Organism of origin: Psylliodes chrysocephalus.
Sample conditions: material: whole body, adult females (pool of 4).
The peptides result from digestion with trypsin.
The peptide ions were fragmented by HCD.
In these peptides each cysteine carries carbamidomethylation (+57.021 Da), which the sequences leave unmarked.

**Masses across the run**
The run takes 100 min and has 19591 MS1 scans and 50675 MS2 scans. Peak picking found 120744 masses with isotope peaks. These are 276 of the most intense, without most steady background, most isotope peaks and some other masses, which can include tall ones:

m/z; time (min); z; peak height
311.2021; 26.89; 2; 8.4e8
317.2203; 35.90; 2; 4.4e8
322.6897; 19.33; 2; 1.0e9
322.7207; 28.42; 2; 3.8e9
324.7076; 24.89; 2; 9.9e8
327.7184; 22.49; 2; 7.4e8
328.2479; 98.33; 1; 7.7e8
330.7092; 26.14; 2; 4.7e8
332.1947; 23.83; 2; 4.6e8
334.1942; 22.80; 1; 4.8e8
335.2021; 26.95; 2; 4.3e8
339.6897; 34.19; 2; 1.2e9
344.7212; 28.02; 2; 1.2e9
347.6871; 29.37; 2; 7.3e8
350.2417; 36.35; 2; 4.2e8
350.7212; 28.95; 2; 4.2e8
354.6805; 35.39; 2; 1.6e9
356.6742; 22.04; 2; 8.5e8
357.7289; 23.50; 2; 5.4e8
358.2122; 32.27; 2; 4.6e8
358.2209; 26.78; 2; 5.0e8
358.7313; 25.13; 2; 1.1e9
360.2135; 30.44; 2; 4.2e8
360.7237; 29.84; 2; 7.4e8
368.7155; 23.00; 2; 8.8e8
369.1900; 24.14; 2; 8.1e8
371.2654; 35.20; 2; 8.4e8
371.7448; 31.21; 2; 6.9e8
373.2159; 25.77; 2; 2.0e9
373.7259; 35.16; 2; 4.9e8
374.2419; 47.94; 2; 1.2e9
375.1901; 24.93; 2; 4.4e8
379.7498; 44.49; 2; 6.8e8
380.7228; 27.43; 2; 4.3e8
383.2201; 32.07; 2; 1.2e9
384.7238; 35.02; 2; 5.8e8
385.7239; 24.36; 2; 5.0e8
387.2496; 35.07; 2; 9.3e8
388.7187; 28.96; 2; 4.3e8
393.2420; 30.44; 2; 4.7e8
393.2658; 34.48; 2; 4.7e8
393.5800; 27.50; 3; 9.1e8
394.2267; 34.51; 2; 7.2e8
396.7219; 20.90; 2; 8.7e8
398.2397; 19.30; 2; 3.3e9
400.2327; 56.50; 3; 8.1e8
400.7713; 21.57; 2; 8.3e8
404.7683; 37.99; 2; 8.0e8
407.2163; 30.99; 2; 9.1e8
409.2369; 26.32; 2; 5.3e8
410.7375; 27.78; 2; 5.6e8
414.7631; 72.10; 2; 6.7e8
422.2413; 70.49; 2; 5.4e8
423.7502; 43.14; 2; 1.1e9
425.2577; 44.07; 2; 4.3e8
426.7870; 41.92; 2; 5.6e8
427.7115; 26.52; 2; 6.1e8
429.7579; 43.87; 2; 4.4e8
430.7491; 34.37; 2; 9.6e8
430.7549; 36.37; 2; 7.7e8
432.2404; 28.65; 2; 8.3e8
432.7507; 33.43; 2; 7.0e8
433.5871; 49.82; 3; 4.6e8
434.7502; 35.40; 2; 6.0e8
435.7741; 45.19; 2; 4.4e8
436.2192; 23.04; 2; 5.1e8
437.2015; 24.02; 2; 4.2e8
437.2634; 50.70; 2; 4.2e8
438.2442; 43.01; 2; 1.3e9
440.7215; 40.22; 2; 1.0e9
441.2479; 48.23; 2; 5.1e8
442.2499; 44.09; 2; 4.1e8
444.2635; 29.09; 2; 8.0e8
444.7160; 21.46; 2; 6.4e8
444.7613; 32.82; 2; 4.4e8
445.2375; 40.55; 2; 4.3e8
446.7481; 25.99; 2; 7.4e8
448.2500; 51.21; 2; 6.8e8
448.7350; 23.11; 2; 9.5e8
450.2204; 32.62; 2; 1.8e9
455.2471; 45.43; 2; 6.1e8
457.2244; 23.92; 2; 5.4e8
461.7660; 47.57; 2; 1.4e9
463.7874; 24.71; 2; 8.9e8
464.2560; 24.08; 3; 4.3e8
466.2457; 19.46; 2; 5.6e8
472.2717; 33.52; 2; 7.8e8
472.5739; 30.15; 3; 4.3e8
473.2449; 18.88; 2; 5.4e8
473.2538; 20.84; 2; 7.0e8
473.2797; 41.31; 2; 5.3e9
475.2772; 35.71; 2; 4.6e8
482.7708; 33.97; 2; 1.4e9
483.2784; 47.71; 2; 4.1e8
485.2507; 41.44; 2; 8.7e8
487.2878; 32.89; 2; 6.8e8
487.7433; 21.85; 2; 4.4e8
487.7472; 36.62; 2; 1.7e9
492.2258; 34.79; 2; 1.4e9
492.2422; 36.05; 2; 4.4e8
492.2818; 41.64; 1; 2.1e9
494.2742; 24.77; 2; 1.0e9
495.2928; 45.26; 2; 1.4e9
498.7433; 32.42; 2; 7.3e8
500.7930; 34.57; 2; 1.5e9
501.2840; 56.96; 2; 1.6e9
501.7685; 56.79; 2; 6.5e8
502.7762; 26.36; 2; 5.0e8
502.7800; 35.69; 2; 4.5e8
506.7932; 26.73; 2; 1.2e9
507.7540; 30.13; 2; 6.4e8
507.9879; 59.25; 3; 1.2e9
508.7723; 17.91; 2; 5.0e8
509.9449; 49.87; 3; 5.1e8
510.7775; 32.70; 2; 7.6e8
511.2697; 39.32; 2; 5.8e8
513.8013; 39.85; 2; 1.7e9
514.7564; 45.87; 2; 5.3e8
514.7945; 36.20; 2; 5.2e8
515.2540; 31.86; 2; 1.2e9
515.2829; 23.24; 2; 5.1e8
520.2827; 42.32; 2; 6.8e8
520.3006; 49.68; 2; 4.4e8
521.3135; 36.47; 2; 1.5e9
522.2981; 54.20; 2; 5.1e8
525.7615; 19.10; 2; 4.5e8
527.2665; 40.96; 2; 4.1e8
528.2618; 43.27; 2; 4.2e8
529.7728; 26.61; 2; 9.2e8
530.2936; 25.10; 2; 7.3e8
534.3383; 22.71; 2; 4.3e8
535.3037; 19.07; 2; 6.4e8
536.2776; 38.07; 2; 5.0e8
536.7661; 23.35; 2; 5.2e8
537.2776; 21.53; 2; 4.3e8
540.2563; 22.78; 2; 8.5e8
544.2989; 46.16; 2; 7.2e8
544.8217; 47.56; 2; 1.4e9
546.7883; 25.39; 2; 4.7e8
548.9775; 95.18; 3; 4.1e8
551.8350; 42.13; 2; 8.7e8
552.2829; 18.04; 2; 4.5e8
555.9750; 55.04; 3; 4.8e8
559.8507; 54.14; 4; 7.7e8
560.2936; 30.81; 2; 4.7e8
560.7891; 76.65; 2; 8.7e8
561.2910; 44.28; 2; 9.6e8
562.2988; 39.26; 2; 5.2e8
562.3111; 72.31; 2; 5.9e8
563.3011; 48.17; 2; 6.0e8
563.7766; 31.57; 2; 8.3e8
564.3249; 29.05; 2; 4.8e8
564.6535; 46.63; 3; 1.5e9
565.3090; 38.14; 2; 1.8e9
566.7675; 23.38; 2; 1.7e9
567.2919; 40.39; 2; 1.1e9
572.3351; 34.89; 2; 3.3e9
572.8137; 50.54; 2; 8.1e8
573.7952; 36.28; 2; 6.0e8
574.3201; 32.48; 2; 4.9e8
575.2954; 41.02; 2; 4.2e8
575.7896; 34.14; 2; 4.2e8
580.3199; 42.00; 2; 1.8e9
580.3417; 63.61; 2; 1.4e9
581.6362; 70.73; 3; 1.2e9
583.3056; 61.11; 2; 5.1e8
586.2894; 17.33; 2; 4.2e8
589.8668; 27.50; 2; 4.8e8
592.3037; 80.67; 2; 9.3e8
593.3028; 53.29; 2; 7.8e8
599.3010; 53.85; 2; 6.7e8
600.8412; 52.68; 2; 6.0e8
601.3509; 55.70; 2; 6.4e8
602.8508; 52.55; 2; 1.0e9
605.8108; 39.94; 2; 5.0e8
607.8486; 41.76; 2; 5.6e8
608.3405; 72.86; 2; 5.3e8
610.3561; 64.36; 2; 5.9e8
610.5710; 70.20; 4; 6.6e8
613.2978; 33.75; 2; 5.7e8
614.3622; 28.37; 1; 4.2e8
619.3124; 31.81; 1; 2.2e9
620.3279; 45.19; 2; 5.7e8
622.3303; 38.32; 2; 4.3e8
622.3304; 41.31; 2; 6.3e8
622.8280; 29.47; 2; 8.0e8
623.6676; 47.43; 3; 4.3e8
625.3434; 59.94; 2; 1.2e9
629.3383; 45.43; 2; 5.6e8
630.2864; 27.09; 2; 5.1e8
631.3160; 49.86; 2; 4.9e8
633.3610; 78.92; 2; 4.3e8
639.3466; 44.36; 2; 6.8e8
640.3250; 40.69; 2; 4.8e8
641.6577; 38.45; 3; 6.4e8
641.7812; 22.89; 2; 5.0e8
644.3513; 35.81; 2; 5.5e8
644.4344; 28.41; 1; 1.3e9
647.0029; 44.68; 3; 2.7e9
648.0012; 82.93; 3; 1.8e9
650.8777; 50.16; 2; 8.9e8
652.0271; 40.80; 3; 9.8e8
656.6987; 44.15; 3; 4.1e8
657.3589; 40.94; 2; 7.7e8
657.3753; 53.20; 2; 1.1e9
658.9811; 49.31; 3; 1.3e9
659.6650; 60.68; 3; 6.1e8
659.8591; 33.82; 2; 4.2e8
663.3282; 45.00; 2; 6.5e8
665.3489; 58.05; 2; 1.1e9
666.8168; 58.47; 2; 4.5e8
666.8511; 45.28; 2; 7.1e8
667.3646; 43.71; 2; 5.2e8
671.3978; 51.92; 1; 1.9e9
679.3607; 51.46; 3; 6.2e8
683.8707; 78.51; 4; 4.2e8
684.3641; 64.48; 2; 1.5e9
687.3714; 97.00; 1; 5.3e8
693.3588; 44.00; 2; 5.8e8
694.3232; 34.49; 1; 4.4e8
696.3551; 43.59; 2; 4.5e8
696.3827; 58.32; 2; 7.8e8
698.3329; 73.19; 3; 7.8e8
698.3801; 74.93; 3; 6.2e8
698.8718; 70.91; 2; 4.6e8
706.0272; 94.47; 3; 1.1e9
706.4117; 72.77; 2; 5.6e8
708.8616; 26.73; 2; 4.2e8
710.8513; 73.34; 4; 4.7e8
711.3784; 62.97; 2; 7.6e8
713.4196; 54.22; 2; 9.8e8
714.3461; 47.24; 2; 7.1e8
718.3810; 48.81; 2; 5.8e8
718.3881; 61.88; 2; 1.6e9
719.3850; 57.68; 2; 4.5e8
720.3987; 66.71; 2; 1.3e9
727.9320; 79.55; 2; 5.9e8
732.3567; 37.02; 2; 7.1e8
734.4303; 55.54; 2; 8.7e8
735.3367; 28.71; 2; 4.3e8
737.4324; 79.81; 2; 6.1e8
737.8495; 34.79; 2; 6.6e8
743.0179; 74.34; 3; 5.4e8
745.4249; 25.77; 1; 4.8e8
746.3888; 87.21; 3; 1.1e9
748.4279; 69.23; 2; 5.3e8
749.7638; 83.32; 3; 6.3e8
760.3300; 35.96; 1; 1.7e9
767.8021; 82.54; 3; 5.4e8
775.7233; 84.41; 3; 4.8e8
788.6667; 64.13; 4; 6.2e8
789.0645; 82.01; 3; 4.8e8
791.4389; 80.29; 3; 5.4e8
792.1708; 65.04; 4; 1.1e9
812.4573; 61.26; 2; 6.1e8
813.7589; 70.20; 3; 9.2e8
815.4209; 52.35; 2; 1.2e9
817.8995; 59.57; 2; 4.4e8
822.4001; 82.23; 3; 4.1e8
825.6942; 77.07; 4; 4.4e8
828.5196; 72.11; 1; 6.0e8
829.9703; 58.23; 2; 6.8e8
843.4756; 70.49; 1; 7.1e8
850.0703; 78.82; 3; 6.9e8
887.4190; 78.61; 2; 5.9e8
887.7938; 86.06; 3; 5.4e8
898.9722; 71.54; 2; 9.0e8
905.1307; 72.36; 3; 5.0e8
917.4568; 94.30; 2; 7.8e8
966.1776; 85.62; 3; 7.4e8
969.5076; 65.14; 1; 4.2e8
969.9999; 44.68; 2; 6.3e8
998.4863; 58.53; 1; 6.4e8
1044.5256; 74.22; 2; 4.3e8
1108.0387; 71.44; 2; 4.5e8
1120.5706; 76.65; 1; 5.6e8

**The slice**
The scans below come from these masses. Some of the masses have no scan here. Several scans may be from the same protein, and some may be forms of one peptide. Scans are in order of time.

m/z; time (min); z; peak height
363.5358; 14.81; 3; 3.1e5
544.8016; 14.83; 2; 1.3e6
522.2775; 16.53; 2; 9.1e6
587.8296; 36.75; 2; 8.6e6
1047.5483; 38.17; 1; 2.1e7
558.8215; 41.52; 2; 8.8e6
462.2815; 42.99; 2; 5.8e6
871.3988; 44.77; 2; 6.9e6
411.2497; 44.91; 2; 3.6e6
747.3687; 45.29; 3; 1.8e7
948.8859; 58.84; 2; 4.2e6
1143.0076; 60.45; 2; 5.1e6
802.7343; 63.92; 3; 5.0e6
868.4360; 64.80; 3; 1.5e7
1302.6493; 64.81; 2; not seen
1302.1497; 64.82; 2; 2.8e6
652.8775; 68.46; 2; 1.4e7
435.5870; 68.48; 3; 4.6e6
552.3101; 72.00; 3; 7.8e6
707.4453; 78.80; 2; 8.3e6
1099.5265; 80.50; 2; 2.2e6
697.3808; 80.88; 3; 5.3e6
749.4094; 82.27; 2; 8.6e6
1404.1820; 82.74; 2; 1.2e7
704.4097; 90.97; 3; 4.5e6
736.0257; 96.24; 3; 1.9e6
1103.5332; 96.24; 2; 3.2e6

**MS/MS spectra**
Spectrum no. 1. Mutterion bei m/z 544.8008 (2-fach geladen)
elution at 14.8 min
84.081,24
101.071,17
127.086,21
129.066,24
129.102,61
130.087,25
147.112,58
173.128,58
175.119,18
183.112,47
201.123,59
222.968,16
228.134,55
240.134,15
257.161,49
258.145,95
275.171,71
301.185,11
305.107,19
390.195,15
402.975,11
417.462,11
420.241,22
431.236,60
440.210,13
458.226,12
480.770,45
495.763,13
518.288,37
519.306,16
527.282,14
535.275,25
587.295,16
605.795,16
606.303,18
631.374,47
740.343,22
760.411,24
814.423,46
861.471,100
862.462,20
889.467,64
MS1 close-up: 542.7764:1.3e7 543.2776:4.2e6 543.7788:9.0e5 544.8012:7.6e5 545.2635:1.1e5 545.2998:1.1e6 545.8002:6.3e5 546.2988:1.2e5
Best match: GAVTEIKDQK
Conf.: very strong, 99%
Source protein: Uncharacterized protein (PSYICH_LOCUS13381, A0A9P0GET6)
Annotated peaks:
ion	m/z
immonium K-NH3	84.08
a2+	101.07
b2+	129.07
y1-H2O+	129.10
y1-NH3+	130.09
y1+	147.11
internal VT-CO	173.13
internal VT-H2O	183.11
internal VT	201.12
b3+	228.13
y2-H2O+	257.16
y2-NH3+	258.15
y2+	275.17
y3+	390.20
y7++	431.24
b5-H2O+	440.21
b5+	458.23
y8++	480.77
y4+	518.29
y5+	631.37
y6+	760.41
b8+	814.42
y7+	861.47

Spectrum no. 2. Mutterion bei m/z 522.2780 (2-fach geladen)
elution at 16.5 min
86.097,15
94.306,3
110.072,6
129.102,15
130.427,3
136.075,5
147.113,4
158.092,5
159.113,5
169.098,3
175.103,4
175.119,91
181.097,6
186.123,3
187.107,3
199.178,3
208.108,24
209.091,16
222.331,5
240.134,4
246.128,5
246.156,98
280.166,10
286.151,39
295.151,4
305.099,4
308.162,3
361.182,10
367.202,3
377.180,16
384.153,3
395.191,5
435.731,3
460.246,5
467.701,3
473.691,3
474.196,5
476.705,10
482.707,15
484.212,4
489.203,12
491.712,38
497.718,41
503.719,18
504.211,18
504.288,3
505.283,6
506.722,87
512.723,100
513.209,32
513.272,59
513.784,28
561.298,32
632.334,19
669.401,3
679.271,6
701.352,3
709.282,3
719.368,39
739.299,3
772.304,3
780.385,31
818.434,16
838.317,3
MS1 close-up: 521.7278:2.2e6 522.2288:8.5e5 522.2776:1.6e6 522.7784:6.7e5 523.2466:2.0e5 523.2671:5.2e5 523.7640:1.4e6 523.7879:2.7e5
Best match: QPVSATVDAR
Conf.: very strong, 99%
Source protein: Uncharacterized protein (PSYICH_LOCUS13381, A0A9P0GET6)
Annotated peaks:
ion	m/z
y1-NH3+	158.09
internal VS-CO	159.11
internal VS-H2O	169.10
y1+	175.12
internal VS	187.11
b2-H2O+	208.11
b2-NH3+	209.09
y2+	246.16
b3-NH3+	308.16
y3+	361.18
b4-NH3+	395.19
y4+	460.25
precursor-H2O++	513.27
y5+	561.30
y6+	632.33
y7-H2O+	701.35
y7+	719.37
b8-H2O+	780.39
y8+	818.43

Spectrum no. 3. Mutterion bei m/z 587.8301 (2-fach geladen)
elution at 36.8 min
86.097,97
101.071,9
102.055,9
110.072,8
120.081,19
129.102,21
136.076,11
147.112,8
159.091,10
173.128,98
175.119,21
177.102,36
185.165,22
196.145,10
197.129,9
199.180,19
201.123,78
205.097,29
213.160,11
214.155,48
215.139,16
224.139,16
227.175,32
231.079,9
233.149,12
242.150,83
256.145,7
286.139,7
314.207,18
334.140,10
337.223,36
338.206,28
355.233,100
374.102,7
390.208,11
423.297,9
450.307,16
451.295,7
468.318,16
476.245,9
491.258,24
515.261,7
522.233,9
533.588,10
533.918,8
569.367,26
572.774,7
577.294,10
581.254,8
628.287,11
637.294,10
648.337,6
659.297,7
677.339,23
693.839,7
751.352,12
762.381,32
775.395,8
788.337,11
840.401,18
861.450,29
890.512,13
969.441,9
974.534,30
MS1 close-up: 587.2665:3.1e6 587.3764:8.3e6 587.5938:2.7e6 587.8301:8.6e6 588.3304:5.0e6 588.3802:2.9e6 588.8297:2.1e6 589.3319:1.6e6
Best match: TVIVNMAEVAK
Conf.: very strong, 99%
Source protein: Eukaryotic translation initiation factor 5 (PSYICH_LOCUS3989, A0A9P0G539)
Annotated peaks:
ion	m/z
immonium L/I	86.10
immonium E	102.06
y1-H2O+	129.10
y1+	147.11
a2+	173.13
b2+	201.12
b3+	314.21
y6+	648.34
y7+	762.38
y8+	861.45
y9+	974.53

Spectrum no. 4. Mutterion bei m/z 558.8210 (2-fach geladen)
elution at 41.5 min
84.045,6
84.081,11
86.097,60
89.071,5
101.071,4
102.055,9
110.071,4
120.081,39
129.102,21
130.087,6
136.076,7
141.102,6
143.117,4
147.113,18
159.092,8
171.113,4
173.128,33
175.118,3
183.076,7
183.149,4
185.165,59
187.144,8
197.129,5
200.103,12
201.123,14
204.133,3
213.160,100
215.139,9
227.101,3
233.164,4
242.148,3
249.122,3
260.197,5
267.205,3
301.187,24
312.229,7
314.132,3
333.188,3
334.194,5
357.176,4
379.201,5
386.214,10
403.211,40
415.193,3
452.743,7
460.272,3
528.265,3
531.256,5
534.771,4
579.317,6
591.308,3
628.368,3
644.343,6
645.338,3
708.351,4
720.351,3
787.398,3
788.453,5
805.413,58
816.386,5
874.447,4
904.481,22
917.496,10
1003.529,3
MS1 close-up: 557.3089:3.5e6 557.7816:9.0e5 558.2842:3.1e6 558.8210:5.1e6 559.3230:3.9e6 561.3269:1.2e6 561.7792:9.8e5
Best match: IVVPESLTMK
Conf.: very strong, 99%
Source protein: DUF1279 domain-containing protein (PSYICH_LOCUS3453, A0A9P0CKF9)
Annotated peaks:
ion	m/z
immonium E-H2O	84.05
immonium K-NH3	84.08
immonium L/I	86.10
immonium E	102.06
y1-H2O+	129.10
y1-NH3+	130.09
y1+	147.11
internal SL-CO	173.13
a2+	185.17
internal LT-CO	187.14
internal VP	197.13
internal SL	201.12
b2+	213.16
internal LT	215.14
internal PE	227.10
b3+	312.23
internal PES	314.13
y3+	379.20
y7++	403.21
y8++	452.74
internal PESLT	528.27
y5+	579.32
y7-H2O+	787.40
y7+	805.41
y8+	904.48

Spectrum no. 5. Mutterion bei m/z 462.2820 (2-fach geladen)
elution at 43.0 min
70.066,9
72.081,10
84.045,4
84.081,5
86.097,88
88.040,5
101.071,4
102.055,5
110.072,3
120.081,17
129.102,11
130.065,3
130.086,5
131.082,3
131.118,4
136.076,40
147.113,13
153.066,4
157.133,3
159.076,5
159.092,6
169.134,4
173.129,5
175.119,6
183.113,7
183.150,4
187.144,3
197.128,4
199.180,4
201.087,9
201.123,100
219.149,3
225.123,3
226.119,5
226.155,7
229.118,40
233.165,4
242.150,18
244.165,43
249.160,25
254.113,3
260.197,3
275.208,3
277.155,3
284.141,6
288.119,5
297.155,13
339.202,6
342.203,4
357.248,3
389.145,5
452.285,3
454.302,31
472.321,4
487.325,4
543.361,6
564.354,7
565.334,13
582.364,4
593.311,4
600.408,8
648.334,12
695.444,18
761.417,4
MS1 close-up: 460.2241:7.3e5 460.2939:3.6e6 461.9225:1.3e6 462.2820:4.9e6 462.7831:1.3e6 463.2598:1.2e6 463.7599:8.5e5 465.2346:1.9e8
Best match: DLLQPLPK
Conf.: very strong, 99%
Source protein: Uncharacterized protein (PSYICH_LOCUS13381, A0A9P0GET6)
Annotated peaks:
ion	m/z
immonium P	70.07
immonium Q-NH3	84.05
immonium K-NH3	84.08
immonium L/I	86.10
a1+	88.04
immonium Q	101.07
y1-H2O+	129.10
y1-NH3+	130.09
y1+	147.11
a2+	201.12
internal QP	226.12
y2-H2O+	226.16
b2+	229.12
internal LQ	242.15
y2+	244.17
internal LQP	339.20
b3+	342.20
y3+	357.25
internal LLQP	452.29
y4+	454.30
y5-NH3+	565.33
y5+	582.36
y6+	695.44

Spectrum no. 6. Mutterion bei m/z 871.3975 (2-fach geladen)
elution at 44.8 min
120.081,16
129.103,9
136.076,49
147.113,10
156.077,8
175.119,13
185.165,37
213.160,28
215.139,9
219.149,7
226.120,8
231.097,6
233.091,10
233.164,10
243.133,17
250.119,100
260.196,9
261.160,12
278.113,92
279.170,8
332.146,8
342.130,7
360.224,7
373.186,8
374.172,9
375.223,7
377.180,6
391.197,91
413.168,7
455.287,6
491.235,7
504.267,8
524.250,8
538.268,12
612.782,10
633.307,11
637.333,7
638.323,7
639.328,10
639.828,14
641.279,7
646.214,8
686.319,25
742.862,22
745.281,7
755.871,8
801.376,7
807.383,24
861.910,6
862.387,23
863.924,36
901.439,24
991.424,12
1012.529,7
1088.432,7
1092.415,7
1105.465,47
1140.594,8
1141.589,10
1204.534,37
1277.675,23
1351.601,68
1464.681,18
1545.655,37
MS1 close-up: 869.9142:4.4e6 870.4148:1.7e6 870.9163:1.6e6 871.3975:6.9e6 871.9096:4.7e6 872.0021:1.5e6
Best match: NYIFVNENDEEDLK
Conf.: very strong, 99%
Source protein: Uncharacterized protein (PSYICH_LOCUS13381, A0A9P0GET6)
Annotated peaks:
ion	m/z
immonium F	120.08
y1-H2O+	129.10
immonium Y	136.08
y1+	147.11
internal IF-CO	233.16
a2+	250.12
y2+	260.20
internal IF	261.16
b2+	278.11
b3-H2O+	373.19
b3-NH3+	374.17
y3+	375.22
b3+	391.20
y4+	504.27
b4+	538.27
y5+	633.31
b5+	637.33
y8+	991.42
y9-NH3+	1088.43
y9+	1105.47
y10+	1204.53
y11+	1351.60
y12+	1464.68

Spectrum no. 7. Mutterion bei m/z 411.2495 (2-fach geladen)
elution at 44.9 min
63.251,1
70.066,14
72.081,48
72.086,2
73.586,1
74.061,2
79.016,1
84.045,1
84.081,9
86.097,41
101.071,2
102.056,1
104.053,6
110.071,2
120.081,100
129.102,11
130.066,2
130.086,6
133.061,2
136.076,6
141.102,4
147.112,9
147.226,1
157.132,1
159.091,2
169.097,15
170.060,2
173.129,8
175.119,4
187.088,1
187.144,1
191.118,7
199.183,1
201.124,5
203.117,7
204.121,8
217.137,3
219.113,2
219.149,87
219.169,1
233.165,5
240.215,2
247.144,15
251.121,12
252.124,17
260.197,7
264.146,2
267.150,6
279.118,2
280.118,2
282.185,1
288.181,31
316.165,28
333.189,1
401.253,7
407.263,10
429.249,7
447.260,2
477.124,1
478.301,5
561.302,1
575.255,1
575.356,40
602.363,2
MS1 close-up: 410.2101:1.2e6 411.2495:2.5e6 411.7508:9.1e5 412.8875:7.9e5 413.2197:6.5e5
Best match: VFPAFLK
Conf.: moderate, 75%
Lower-ranked matches: other [very weak, 25%]
Source protein: CHK kinase-like domain-containing protein (PSYICH_LOCUS6418, A0A9P0CU42), if the peptide is right
Annotated peaks:
ion	m/z
immonium P	70.07
immonium V	72.08
immonium K-NH3	84.08
immonium L/I	86.10
immonium F	120.08
y1-H2O+	129.10
y1-NH3+	130.09
internal PA-CO	141.10
y1+	147.11
internal PA	169.10
internal AF-CO	191.12
internal AF	219.11
a2+	219.15
b2+	247.14
y2+	260.20
y5++	288.18
internal FPA	316.17
y3+	407.26
internal PAFL	429.25
y4+	478.30
y5+	575.36

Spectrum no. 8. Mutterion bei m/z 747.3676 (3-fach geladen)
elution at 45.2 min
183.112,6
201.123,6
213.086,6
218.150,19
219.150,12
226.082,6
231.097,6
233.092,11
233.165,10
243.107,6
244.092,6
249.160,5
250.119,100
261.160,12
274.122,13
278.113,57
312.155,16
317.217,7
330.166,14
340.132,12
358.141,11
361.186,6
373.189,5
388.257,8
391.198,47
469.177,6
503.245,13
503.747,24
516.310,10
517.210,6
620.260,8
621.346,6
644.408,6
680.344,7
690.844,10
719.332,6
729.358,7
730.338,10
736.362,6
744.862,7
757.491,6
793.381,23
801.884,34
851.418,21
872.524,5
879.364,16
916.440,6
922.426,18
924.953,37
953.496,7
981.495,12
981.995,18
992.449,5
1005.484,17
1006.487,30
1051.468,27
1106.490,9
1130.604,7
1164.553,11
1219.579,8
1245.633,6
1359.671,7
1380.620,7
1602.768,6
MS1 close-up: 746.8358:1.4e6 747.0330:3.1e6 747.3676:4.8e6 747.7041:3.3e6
Best match: NYIFVNENDEEDLKQAVAK as its M+1 isotope
Conf.: very strong, 99%
Source protein: Uncharacterized protein (PSYICH_LOCUS13381, A0A9P0GET6)
Annotated peaks:
ion	m/z
y2-NH3+	201.12
y2+	218.15
internal NE-H2O	226.08
internal IF-CO	233.17
internal NE	244.09
a2+	250.12
internal IF	261.16
b2+	278.11
y3+	317.22
internal FVN	361.19
b3-H2O+	373.19
y4+	388.26
b3+	391.20
y5+	516.31
y6+	644.41
y12++	680.34
y13++	744.86
y7+	757.49
y14++	801.88
y15++	851.42
y8+	872.52
y16-NH3++	916.44
y16++	924.95
y17++	981.50
y17++ 13C	982.00
y10+	1130.60
y11+	1245.63
y12+	1359.67
y14+	1602.77

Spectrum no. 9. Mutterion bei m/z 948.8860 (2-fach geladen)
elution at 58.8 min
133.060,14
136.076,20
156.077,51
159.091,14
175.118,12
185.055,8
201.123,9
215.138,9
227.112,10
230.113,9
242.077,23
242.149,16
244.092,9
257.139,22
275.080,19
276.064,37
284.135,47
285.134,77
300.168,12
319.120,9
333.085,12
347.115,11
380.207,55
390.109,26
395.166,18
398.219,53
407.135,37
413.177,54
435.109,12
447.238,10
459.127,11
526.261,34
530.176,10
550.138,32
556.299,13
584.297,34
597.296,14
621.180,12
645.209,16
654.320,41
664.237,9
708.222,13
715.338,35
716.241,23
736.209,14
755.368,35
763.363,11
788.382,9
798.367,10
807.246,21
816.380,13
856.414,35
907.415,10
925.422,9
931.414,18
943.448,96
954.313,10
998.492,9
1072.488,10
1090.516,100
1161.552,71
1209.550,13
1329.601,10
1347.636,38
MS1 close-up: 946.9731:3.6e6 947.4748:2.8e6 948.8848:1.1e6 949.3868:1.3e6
Best match: DCGGCWAFSTTGAIEGAH
Conf.: very strong, 99%
Source protein: Uncharacterized protein (PSYICH_LOCUS13381, A0A9P0GET6)
Annotated peaks:
ion	m/z
y1+	156.08
immonium W	159.09
y2+	227.11
internal TGA	230.11
internal GAI	242.15
internal CGG	275.08
b2+	276.06
y3+	284.14
internal CW-CO	319.12
b3+	333.09
internal CW	347.12
b4+	390.11
y4-H2O+	395.17
y4+	413.18
internal CGGC	435.11
y5+	526.26
b5+	550.14
y6+	597.30
y7+	654.32
a6+	708.22
b6+	736.21
y8+	755.37
b7+	807.25
y9+	856.41
y10+	943.45
b8+	954.31
y11+	1090.52
y12+	1161.55
y13+	1347.64

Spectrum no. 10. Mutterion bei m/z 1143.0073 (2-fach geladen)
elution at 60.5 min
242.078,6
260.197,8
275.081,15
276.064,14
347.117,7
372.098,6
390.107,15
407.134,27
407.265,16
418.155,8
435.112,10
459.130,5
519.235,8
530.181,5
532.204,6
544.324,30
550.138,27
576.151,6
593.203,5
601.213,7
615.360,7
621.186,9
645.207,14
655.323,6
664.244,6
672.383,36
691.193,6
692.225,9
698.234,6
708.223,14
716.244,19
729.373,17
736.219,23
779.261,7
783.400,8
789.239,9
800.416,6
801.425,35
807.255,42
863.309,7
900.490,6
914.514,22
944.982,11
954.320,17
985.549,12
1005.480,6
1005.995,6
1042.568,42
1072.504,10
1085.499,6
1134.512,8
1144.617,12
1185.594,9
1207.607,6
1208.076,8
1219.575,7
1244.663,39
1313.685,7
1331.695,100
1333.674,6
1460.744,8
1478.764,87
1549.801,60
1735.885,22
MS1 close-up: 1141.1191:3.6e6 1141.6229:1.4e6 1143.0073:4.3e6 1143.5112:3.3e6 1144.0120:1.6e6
Relative to scan 9, the neutral mass is about 388.24 Da heavier. Recurring here: scan 9's b2+, b4+, b5+, b6+, b7+ and b8+. Moved by the same mass: that scan's y1+ to 544.32 (y4+ here), y2+ to 615.36 (y5+ here), y3+ to 672.38 (y6+ here), y4+ to 801.43 (y7+ here), y5+ to 914.51 (y8+ here).
Best match: DCGGCWAFSTTGAIEGAHFIK
Conf.: very strong, 99%
Source protein: Uncharacterized protein (PSYICH_LOCUS13381, A0A9P0GET6)
Annotated peaks:
ion	m/z
y2+	260.20
internal CGG	275.08
b2+	276.06
internal CW	347.12
b4-H2O+	372.10
b4+	390.11
y3+	407.27
internal CWA	418.16
internal CGGC	435.11
y4+	544.32
b5+	550.14
y5+	615.36
y6+	672.38
a6+	708.22
b6+	736.22
a7+	779.26
b7-H2O+	789.24
y7+	801.43
b7+	807.26
y8+	914.51
b8+	954.32
y9+	985.55
y19++	1005.48
y10+	1042.57
y20++	1085.50
y12+	1244.66
y13-H2O+	1313.69
y13+	1331.70
y14-H2O+	1460.74
y14+	1478.76
y15+	1549.80
y16+	1735.89

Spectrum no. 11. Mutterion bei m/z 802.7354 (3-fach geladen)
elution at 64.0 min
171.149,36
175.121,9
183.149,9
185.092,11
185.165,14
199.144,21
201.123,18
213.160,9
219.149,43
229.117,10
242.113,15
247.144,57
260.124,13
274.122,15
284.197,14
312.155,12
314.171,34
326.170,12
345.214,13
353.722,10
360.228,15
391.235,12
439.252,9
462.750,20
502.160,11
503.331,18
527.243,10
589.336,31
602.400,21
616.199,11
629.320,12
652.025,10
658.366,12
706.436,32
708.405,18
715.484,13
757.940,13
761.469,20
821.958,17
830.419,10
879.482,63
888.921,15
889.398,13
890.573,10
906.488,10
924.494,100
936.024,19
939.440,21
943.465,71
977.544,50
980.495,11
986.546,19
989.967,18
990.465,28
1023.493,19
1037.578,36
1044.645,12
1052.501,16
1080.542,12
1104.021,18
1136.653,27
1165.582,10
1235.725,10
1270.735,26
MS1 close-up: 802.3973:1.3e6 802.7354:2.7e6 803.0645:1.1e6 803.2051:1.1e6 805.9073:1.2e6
Best match: FVLCPECDNPETDLIVSLKR as its M+1 isotope
Conf.: very strong, 99%
Source protein: Eukaryotic translation initiation factor 5 (PSYICH_LOCUS3989, A0A9P0G539)
Annotated peaks:
ion	m/z
y1+	175.12
a2+	219.15
b2+	247.14
b3+	360.23
internal PECD	502.16
y4+	503.33
y5+	602.40
y6+	715.48
y14++	830.42
y16++	943.47
y17++	1023.49
y9+	1044.65
y11+	1270.74

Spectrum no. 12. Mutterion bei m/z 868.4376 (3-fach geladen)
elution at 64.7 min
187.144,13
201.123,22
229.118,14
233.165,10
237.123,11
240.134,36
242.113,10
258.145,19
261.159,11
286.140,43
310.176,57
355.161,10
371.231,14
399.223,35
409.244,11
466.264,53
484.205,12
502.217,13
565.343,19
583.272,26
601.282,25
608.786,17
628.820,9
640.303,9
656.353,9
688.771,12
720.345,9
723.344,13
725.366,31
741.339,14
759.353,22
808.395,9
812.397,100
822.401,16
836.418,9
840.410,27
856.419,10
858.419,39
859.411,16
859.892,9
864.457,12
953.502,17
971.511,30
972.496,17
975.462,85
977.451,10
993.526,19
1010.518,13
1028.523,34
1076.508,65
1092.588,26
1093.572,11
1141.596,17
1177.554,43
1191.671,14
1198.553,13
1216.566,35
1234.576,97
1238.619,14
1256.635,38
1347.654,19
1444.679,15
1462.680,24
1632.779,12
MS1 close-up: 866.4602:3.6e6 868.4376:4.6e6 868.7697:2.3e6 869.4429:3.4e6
Best match: EKDEVGTVIGIDLGTTYSCVGVYK
Conf.: very strong, 99%
Source protein: Endoplasmic reticulum chaperone BIP (PSYICH_LOCUS7878, A0A9P0CZ49)
Annotated peaks:
ion	m/z
internal TV	201.12
internal EV	229.12
b2-H2O+	240.13
b2+	258.15
internal EVG	286.14
y2+	310.18
b3-H2O+	355.16
internal GTVI	371.23
internal IGID	399.22
y3+	409.24
y4+	466.26
b4-H2O+	484.21
b4+	502.22
b5-H2O+	583.27
b5+	601.28
y11-H2O++	608.79
b12++	628.82
y6+	725.37
b7-H2O+	741.34
b7+	759.35
y15-NH3++	808.40
y7+	812.40
b8-H2O+	840.41
b8+	858.42
b9-H2O+	953.50
b9+	971.51
y8+	975.46
b10-H2O+	1010.52
b10+	1028.52
y9+	1076.51
b11+	1141.60
y10+	1177.55
y11-H2O+	1216.57
y11+	1234.58
b12-H2O+	1238.62
b12+	1256.64
y12+	1347.65
y13-H2O+	1444.68
y13+	1462.68
y15+	1632.78

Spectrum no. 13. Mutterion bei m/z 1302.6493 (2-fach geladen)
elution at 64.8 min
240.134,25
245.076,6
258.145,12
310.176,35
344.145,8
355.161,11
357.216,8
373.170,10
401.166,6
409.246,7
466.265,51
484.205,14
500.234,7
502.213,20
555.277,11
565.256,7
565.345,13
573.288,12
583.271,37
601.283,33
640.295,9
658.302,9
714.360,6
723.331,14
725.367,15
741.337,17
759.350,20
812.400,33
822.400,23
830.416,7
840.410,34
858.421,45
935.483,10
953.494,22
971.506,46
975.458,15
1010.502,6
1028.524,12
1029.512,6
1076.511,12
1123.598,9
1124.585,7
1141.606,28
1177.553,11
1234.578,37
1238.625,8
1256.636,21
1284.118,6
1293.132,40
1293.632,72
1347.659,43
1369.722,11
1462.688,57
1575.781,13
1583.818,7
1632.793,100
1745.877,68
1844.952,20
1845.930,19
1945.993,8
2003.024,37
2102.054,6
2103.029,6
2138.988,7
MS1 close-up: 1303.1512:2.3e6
Best match: EKDEVGTVIGIDLGTTYSCVGVYK as its M+1 isotope
Conf.: very strong, 99%
Source protein: Endoplasmic reticulum chaperone BIP (PSYICH_LOCUS7878, A0A9P0CZ49)
Annotated peaks:
ion	m/z
b2-H2O+	240.13
internal DE	245.08
b2+	258.15
y2+	310.18
internal DEV	344.15
b3-H2O+	355.16
internal VGTV	357.22
b3+	373.17
internal DEVG	401.17
y3+	409.25
y4+	466.27
b4-H2O+	484.21
b4+	502.21
a5+	573.29
b5-H2O+	583.27
b5+	601.28
b6-H2O+	640.30
b6+	658.30
y13-NH3++	723.33
y6+	725.37
b7-H2O+	741.34
b7+	759.35
y7+	812.40
b8-H2O+	840.41
b8+	858.42
b9-H2O+	953.49
b9+	971.51
y8+	975.46
b10-H2O+	1010.50
b10+	1028.52
y9+	1076.51
b11-H2O+	1123.60
b11-NH3+	1124.59
b11+	1141.61
y10+	1177.55
y11+	1234.58
b12-H2O+	1238.63
b12+	1256.64
precursor-H2O++	1293.13
precursor-NH3++	1293.63
y12+	1347.66
b13+	1369.72
y13+	1462.69
y14+	1575.78
y15+	1632.79
y16+	1745.88
y17+	1844.95
y18+	1945.99
y19+	2003.02

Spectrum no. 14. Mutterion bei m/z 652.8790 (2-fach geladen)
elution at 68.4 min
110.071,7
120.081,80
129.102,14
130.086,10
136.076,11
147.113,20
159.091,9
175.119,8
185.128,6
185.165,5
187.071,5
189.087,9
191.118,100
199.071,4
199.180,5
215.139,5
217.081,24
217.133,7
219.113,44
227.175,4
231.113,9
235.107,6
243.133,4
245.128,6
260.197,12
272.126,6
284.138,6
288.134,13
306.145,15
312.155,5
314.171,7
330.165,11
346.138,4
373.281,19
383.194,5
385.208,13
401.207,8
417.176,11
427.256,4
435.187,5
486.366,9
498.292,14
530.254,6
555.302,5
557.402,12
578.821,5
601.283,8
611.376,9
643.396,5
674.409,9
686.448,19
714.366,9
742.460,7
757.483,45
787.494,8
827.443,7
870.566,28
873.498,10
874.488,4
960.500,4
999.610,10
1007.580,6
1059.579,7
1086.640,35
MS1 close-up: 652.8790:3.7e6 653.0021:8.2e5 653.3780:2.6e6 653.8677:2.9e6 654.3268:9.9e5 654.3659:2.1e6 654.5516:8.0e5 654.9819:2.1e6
Best match: AFSELAEAILIK
Conf.: very strong, 99%
Source protein: Ras-related protein Rab-10 (PSYICH_LOCUS13875, A0A9P0D8B2)
Annotated peaks:
ion	m/z
immonium F	120.08
y1-H2O+	129.10
y1-NH3+	130.09
y1+	147.11
internal LA	185.13
internal SE-CO	189.09
a2+	191.12
internal SE-H2O	199.07
internal IL-CO	199.18
internal EL-CO	215.14
internal SE	217.08
b2+	219.11
internal IL	227.18
internal FS	235.11
internal EL	243.13
y2+	260.20
internal AEA	272.13
b3-H2O+	288.13
b3+	306.15
internal SEL-H2O	312.16
internal ELA	314.17
internal SEL	330.17
y3+	373.28
internal LAEA	385.21
b4-H2O+	417.18
internal EAIL	427.26
b4+	435.19
y4+	486.37
y5+	557.40
y6+	686.45
y7+	757.48
y8+	870.57
y9+	999.61
y10+	1086.64

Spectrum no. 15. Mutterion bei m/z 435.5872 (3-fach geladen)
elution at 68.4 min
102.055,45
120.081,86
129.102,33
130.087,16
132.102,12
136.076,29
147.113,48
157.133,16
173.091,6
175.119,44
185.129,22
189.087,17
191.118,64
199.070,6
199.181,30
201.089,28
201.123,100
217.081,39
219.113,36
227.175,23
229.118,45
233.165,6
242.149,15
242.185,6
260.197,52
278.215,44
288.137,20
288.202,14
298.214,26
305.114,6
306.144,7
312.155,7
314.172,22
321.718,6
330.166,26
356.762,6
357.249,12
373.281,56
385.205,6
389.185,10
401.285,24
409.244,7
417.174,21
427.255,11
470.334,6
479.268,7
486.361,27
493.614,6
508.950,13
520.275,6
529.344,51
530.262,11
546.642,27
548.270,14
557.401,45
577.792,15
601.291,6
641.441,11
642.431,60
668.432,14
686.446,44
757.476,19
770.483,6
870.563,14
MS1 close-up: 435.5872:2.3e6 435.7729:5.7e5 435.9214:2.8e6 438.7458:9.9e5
Same neutral mass as scan 14, in a different charge state and at about the same time. Recurring here: scan 14's y1+, y2+, y3+, y4+, y5+, y6+, y7+ and y8+.
Best match: AFSELAEAILIK
Conf.: very strong, 99%
Source protein: Ras-related protein Rab-10 (PSYICH_LOCUS13875, A0A9P0D8B2)
Annotated peaks:
ion	m/z
immonium E	102.06
immonium F	120.08
y1-H2O+	129.10
y1-NH3+	130.09
y1+	147.11
a2+	191.12
b2+	219.11
y2-H2O+	242.19
y2+	260.20
b3-H2O+	288.14
internal AIL	298.21
b3+	306.14
internal SEL-H2O	312.16
internal ELA	314.17
internal SEL	330.17
y3+	373.28
internal LAEA	385.21
b4-H2O+	417.17
internal EAIL	427.26
y4+	486.36
a5+	520.28
b5-H2O+	530.26
b5+	548.27
y5+	557.40
b6-H2O+	601.29
y6-H2O+	668.43
y6+	686.45
y7+	757.48
y8+	870.56

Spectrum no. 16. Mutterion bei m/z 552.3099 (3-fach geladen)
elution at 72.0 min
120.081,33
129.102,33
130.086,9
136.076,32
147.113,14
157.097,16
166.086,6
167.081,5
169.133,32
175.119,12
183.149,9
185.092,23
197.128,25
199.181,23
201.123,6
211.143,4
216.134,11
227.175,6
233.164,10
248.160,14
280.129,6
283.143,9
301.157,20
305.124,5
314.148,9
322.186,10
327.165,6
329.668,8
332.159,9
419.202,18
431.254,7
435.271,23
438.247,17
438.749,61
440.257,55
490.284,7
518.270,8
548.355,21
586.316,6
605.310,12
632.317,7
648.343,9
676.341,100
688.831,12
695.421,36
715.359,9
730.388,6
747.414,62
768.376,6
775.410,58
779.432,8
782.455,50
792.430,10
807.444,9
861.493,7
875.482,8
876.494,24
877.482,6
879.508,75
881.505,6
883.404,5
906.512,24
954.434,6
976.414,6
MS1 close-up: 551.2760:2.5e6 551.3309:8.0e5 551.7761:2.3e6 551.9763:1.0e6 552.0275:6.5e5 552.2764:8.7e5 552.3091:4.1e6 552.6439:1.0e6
Best match: RFDVTGVPSFILFR as its M+1 isotope
Conf.: very strong, 99%
Source protein: Thioredoxin domain-containing protein (PSYICH_LOCUS1793, A0A9P0CEC5)
Annotated peaks:
ion	m/z
immonium F	120.08
internal GV-CO	129.10
internal GV	157.10
internal PS-H2O	167.08
internal VP-CO	169.13
y1+	175.12
internal PS	185.09
internal VP	197.13
internal IL-CO	199.18
internal VT	201.12
internal IL	227.18
b5-H2O++	301.16
internal PSF-H2O	314.15
y2+	322.19
b6-H2O++	329.67
internal PSF	332.16
b3+	419.20
y7-H2O++	431.25
y3+	435.27
y7++	440.26
b4+	518.27
y4+	548.36
a6+	648.34
b6+	676.34
y5+	695.42
a7+	747.41
b7+	775.41
y6+	782.46
y7-H2O+	861.49
y7+	879.51

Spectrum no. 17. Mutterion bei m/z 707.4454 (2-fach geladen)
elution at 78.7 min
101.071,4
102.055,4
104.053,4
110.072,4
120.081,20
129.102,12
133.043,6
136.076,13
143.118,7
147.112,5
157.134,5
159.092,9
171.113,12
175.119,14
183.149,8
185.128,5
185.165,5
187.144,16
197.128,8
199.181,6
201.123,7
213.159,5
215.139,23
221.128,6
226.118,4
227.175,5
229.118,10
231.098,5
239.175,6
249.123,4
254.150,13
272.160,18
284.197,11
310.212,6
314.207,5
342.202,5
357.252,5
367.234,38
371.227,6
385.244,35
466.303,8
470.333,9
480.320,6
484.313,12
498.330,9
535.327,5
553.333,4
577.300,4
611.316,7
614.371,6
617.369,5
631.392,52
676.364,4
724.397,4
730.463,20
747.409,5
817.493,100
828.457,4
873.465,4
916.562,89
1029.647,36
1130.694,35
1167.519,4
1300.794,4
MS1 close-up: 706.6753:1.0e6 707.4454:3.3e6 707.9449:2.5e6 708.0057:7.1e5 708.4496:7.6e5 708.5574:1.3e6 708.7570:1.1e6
Best match: IGITLVSVPFIVR
Conf.: very strong, 99%
Source protein: DUF1279 domain-containing protein (PSYICH_LOCUS3453, A0A9P0CKF9)
Annotated peaks:
ion	m/z
immonium F	120.08
a2+	143.12
b2+	171.11
y1+	175.12
internal LV-CO	185.17
internal IT-CO	187.14
internal VP	197.13
internal LV	213.16
internal IT	215.14
internal GIT-H2O	254.15
internal GIT	272.16
b3+	284.20
internal TLV	314.21
a4+	357.25
b4-H2O+	367.23
b4+	385.24
a5+	470.33
b5-H2O+	480.32
b5+	498.33
y5-NH3+	614.37
y5+	631.39
y6+	730.46
y7+	817.49
y8+	916.56
y9+	1029.65
y10+	1130.69
y12+	1300.79

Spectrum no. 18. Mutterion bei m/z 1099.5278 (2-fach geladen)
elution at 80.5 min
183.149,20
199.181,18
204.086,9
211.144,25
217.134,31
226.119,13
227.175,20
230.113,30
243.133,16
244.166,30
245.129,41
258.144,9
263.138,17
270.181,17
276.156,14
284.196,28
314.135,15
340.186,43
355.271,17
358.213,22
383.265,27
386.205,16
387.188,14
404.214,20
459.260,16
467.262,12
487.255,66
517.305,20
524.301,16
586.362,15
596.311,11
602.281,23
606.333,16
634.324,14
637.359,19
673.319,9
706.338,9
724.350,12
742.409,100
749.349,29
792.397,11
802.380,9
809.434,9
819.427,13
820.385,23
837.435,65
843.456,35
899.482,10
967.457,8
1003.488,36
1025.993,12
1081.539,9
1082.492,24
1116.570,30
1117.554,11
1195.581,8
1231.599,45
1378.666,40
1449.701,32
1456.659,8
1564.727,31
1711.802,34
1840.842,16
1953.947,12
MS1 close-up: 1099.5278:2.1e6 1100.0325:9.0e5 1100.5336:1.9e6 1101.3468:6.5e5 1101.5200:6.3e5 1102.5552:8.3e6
Best match: FPLEFDAFDLCTPQLQEK
Conf.: very strong, 99%
Source protein: Ubiquitin carboxyl-terminal hydrolase (PSYICH_LOCUS5605, A0A9P0CRN2)
Annotated peaks:
ion	m/z
internal PL-CO	183.15
internal PL	211.14
a2+	217.13
internal PQ	226.12
internal LE	243.13
b2+	245.13
y2-H2O+	258.14
y2+	276.16
internal PLE	340.19
b3+	358.21
y3-H2O+	386.21
y3-NH3+	387.19
y3+	404.21
a4+	459.26
internal PQLQ	467.26
b4+	487.26
internal PLEFD	602.28
a5+	606.33
b5+	634.32
internal PLEFDA	673.32
y6+	742.41
b6+	749.35
a7+	792.40
b7-H2O+	802.38
b7+	820.39
y7+	843.46
b8+	967.46
y8+	1003.49
y17++	1025.99
b9+	1082.49
y9+	1116.57
y10+	1231.60
y11+	1378.67
y12+	1449.70
y13+	1564.73
y14+	1711.80
y15+	1840.84

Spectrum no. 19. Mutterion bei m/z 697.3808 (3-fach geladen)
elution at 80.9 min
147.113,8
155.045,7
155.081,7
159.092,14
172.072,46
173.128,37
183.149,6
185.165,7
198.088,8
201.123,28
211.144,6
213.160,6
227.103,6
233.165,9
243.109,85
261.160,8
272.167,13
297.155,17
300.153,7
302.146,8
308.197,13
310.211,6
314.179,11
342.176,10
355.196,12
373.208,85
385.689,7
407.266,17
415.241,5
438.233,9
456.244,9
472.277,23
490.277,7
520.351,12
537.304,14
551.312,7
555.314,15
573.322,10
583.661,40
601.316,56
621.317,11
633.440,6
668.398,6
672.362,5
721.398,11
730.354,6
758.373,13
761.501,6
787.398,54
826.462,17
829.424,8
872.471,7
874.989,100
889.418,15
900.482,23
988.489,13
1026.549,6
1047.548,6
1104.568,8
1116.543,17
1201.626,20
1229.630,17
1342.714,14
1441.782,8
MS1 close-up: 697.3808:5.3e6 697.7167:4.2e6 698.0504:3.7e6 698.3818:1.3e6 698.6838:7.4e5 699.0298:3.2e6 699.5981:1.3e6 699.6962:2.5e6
Best match: GNAVPPIVLLQVMHMAFPR
Conf.: strong, 90%
Source protein: Ubiquitin carboxyl-terminal hydrolase (PSYICH_LOCUS5605, A0A9P0CRN2)
Annotated peaks:
ion	m/z
b2-NH3+	155.05
b2+	172.07
b3+	243.11
internal PPI	308.20
internal PIV	310.21
a4+	314.18
b4+	342.18
internal VPPI	407.27
y4+	490.28
internal PPIVL	520.35
y5+	621.32
y12++	721.40
y6+	758.37
y14++	826.46
y15++	874.99
y7+	889.42
y8+	988.49
y9+	1116.54
y10+	1229.63
y11+	1342.71
y12+	1441.78

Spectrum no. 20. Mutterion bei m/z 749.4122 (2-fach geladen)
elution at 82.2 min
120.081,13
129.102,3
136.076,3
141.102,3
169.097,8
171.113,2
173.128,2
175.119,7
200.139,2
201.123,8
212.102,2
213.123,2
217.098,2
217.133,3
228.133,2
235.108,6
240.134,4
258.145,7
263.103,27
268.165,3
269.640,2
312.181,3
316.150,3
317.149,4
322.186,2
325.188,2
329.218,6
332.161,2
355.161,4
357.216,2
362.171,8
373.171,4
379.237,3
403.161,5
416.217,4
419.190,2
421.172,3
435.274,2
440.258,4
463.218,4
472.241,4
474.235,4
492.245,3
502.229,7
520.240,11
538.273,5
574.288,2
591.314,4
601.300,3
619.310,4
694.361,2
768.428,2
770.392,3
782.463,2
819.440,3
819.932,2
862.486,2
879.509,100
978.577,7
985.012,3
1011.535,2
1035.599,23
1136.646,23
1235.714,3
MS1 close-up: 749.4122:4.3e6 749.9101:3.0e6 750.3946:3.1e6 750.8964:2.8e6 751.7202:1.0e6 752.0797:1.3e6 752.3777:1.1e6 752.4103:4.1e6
Best match: FDVTGVPSFILFR
Conf.: very strong, 99%
Source protein: Thioredoxin domain-containing protein (PSYICH_LOCUS1793, A0A9P0CEC5)
Annotated peaks:
ion	m/z
immonium F	120.08
internal VT-CO	173.13
y1+	175.12
internal VT	201.12
a2+	235.11
internal VTG-H2O	240.13
internal VTG	258.15
b2+	263.10
internal DVT	316.15
y2+	322.19
internal PSF	332.16
internal VTGV	357.22
b3+	362.17
internal DVTG	373.17
y3+	435.27
y7++	440.26
b4+	463.22
a5+	492.25
b5-H2O+	502.23
b5+	520.24
a6+	591.31
b6-H2O+	601.30
b6+	619.31
y6+	782.46
y7-NH3+	862.49
y7+	879.51
y8+	978.58
y9+	1035.60
y10+	1136.65
y11+	1235.71

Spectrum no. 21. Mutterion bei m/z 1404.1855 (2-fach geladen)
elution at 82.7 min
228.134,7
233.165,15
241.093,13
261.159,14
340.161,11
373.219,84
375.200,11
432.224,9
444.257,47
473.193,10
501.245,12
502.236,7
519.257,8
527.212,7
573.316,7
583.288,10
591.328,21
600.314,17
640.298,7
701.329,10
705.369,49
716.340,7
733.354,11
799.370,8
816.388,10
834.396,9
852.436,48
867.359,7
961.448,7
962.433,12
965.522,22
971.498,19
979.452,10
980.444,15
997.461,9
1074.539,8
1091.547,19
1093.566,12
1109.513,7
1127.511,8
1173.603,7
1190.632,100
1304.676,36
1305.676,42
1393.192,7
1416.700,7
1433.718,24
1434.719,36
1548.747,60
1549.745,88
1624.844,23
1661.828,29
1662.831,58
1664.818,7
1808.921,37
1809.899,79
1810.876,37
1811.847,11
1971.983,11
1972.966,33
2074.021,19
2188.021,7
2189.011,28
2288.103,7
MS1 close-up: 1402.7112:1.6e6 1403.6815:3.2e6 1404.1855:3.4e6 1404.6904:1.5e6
Best match: no peptide assigned

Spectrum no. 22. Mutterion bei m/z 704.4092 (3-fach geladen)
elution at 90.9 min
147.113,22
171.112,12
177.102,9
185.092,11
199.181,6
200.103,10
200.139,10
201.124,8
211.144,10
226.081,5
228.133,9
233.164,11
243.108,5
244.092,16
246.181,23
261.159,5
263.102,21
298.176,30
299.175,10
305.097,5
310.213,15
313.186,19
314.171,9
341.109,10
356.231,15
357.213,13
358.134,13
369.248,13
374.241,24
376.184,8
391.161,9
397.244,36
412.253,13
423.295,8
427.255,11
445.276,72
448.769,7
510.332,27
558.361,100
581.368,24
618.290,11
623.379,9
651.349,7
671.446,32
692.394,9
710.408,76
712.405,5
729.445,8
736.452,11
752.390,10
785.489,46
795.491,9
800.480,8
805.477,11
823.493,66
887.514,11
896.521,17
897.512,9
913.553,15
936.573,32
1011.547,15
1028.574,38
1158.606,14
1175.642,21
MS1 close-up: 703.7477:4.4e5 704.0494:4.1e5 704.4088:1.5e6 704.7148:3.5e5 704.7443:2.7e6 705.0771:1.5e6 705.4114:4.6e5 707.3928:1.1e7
Best match: SPLVLAELLFDQNILAQVK
Conf.: very strong, 99%
Source protein: Eukaryotic translation initiation factor 5 (PSYICH_LOCUS3989, A0A9P0G539)
Annotated peaks:
ion	m/z
y1+	147.11
b2+	185.09
internal AQ	200.10
internal NI-CO	200.14
internal PL	211.14
internal NI	228.13
internal LF-CO	233.16
internal QN	243.11
internal DQ	244.09
y2+	246.18
internal LF	261.16
internal FD	263.10
b3+	298.18
internal PLV	310.21
internal LAQ	313.19
internal LAE	314.17
y3-H2O+	356.23
y3-NH3+	357.21
internal DQN	358.13
a4+	369.25
y3+	374.24
internal LFD	376.18
internal FDQ	391.16
b4+	397.24
internal NILA	412.25
internal PLVL	423.30
internal LAEL	427.26
y4+	445.28
y8-NH3++	448.77
b5+	510.33
y5+	558.36
b6+	581.37
internal PLVLAE	623.38
y6+	671.45
b7-H2O+	692.39
b7+	710.41
y7+	785.49
b8-H2O+	805.48
b8+	823.49
y8-NH3+	896.52
y8+	913.55
b9+	936.57
y9-NH3+	1011.55
y9+	1028.57
y10-NH3+	1158.61
y10+	1175.64

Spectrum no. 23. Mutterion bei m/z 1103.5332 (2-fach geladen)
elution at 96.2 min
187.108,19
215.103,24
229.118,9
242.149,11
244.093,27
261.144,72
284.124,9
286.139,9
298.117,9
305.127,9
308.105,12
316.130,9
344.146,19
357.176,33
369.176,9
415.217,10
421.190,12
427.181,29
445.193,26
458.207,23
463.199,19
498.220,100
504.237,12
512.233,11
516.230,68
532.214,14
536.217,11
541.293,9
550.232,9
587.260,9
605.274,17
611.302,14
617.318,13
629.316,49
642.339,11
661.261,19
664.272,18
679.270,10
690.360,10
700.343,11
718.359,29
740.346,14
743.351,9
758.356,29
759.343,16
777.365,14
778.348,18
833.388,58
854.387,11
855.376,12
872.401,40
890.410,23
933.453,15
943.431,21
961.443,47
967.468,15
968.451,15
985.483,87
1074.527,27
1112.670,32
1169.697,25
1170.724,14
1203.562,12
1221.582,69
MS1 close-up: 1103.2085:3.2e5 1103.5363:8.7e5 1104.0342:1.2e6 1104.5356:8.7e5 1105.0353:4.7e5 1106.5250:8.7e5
Best match: DVETAIENIPSLCFLDGALE
Conf.: very strong, 99%
Source protein: Transcription factor CBF/NF-Y/archaeal histone domain-containing protein (PSYICH_LOCUS15480, A0A9P0GGM5)
Annotated peaks:
ion	m/z
a2+	187.11
b2+	215.10
internal VE	229.12
internal GAL	242.15
internal EN	244.09
y2+	261.14
internal LDG	286.14
internal CF	308.11
b3+	344.15
internal IEN	357.18
internal ETAI	415.22
internal LCF	421.19
b4-H2O+	427.18
b4+	445.19
internal PSLC	458.21
b5-H2O+	498.22
b5+	516.23
internal CFLD	536.22
internal PSLCF	605.27
b6-H2O+	611.30
y6+	617.32
b6+	629.32
internal PSLCFL	718.36
b7-H2O+	740.35
b7+	758.36
b8-H2O+	854.39
b8-NH3+	855.38
b8+	872.40
b9-H2O+	967.47
b9-NH3+	968.45
b9+	985.48
y11-H2O+	1203.56
y11+	1221.58

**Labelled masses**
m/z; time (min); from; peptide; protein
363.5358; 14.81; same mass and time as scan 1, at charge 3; GAVTEIKDQK; Uncharacterized protein (A0A9P0GET6)
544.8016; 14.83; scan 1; GAVTEIKDQK; Uncharacterized protein (A0A9P0GET6)
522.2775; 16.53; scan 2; QPVSATVDAR; Uncharacterized protein (A0A9P0GET6)
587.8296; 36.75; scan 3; TVIVNMAEVAK; Eukaryotic translation initiation factor 5 (A0A9P0G539)
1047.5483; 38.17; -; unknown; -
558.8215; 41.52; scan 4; IVVPESLTMK; DUF1279 domain-containing protein (A0A9P0CKF9)
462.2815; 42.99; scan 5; DLLQPLPK; Uncharacterized protein (A0A9P0GET6)
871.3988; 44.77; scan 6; NYIFVNENDEEDLK; Uncharacterized protein (A0A9P0GET6)
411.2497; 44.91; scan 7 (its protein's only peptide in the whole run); VFPAFLK (uncertain); CHK kinase-like domain-containing protein (A0A9P0CU42), if the peptide is right (rests on one peptide)
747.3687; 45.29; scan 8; NYIFVNENDEEDLKQAVAK as its M+1 isotope; Uncharacterized protein (A0A9P0GET6)
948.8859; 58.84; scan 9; DCGGCWAFSTTGAIEGAH; Uncharacterized protein (A0A9P0GET6)
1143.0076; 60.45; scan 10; DCGGCWAFSTTGAIEGAHFIK; Uncharacterized protein (A0A9P0GET6)
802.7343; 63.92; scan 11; FVLCPECDNPETDLIVSLKR as its M+1 isotope; Eukaryotic translation initiation factor 5 (A0A9P0G539)
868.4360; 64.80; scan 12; EKDEVGTVIGIDLGTTYSCVGVYK; Endoplasmic reticulum chaperone BIP (A0A9P0CZ49)
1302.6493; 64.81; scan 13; EKDEVGTVIGIDLGTTYSCVGVYK as its M+1 isotope; Endoplasmic reticulum chaperone BIP (A0A9P0CZ49)
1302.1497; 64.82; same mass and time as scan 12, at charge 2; EKDEVGTVIGIDLGTTYSCVGVYK; Endoplasmic reticulum chaperone BIP (A0A9P0CZ49)
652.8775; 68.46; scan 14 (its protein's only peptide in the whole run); AFSELAEAILIK; Ras-related protein Rab-10 (A0A9P0D8B2) (rests on one peptide)
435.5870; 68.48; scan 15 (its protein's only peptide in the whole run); AFSELAEAILIK; Ras-related protein Rab-10 (A0A9P0D8B2) (rests on one peptide)
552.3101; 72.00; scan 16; RFDVTGVPSFILFR as its M+1 isotope; Thioredoxin domain-containing protein (A0A9P0CEC5)
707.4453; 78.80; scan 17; IGITLVSVPFIVR; DUF1279 domain-containing protein (A0A9P0CKF9)
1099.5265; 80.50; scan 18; FPLEFDAFDLCTPQLQEK; Ubiquitin carboxyl-terminal hydrolase (A0A9P0CRN2)
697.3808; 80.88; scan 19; GNAVPPIVLLQVMHMAFPR; Ubiquitin carboxyl-terminal hydrolase (A0A9P0CRN2)
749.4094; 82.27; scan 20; FDVTGVPSFILFR; Thioredoxin domain-containing protein (A0A9P0CEC5)
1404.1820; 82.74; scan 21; unknown; -
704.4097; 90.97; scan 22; SPLVLAELLFDQNILAQVK; Eukaryotic translation initiation factor 5 (A0A9P0G539)
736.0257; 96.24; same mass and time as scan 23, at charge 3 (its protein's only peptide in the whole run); DVETAIENIPSLCFLDGALE; Transcription factor CBF/NF-Y/archaeal histone domain-containing protein (A0A9P0GGM5) (rests on one peptide)
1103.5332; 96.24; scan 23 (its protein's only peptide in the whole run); DVETAIENIPSLCFLDGALE; Transcription factor CBF/NF-Y/archaeal histone domain-containing protein (A0A9P0GGM5) (rests on one peptide)

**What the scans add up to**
- Scans 1, 2, 5, 6, 8, 9 and 10: 7 peptides of Uncharacterized protein (PSYICH_LOCUS13381, A0A9P0GET6). These scans cover residues 87-94, 123-153 and 221-249 of its 326 residues.
- Scans 3, 11 and 22: 3 peptides of Eukaryotic translation initiation factor 5 (PSYICH_LOCUS3989, A0A9P0G539). These scans cover residues 34-44, 96-115 and 280-298 of its 442 residues.
- Scans 4 and 17: 2 peptides of DUF1279 domain-containing protein (PSYICH_LOCUS3453, A0A9P0CKF9). These scans cover residues 138-147 and 226-238 of its 248 residues.
- Scans 16 and 20: 2 peptides of Thioredoxin domain-containing protein (PSYICH_LOCUS1793, A0A9P0CEC5). These scans cover residues 194-207 of its 285 residues.
- Scans 18 and 19: 2 peptides of Ubiquitin carboxyl-terminal hydrolase (PSYICH_LOCUS5605, A0A9P0CRN2). These scans cover residues 167-185 and 338-355 of its 491 residues.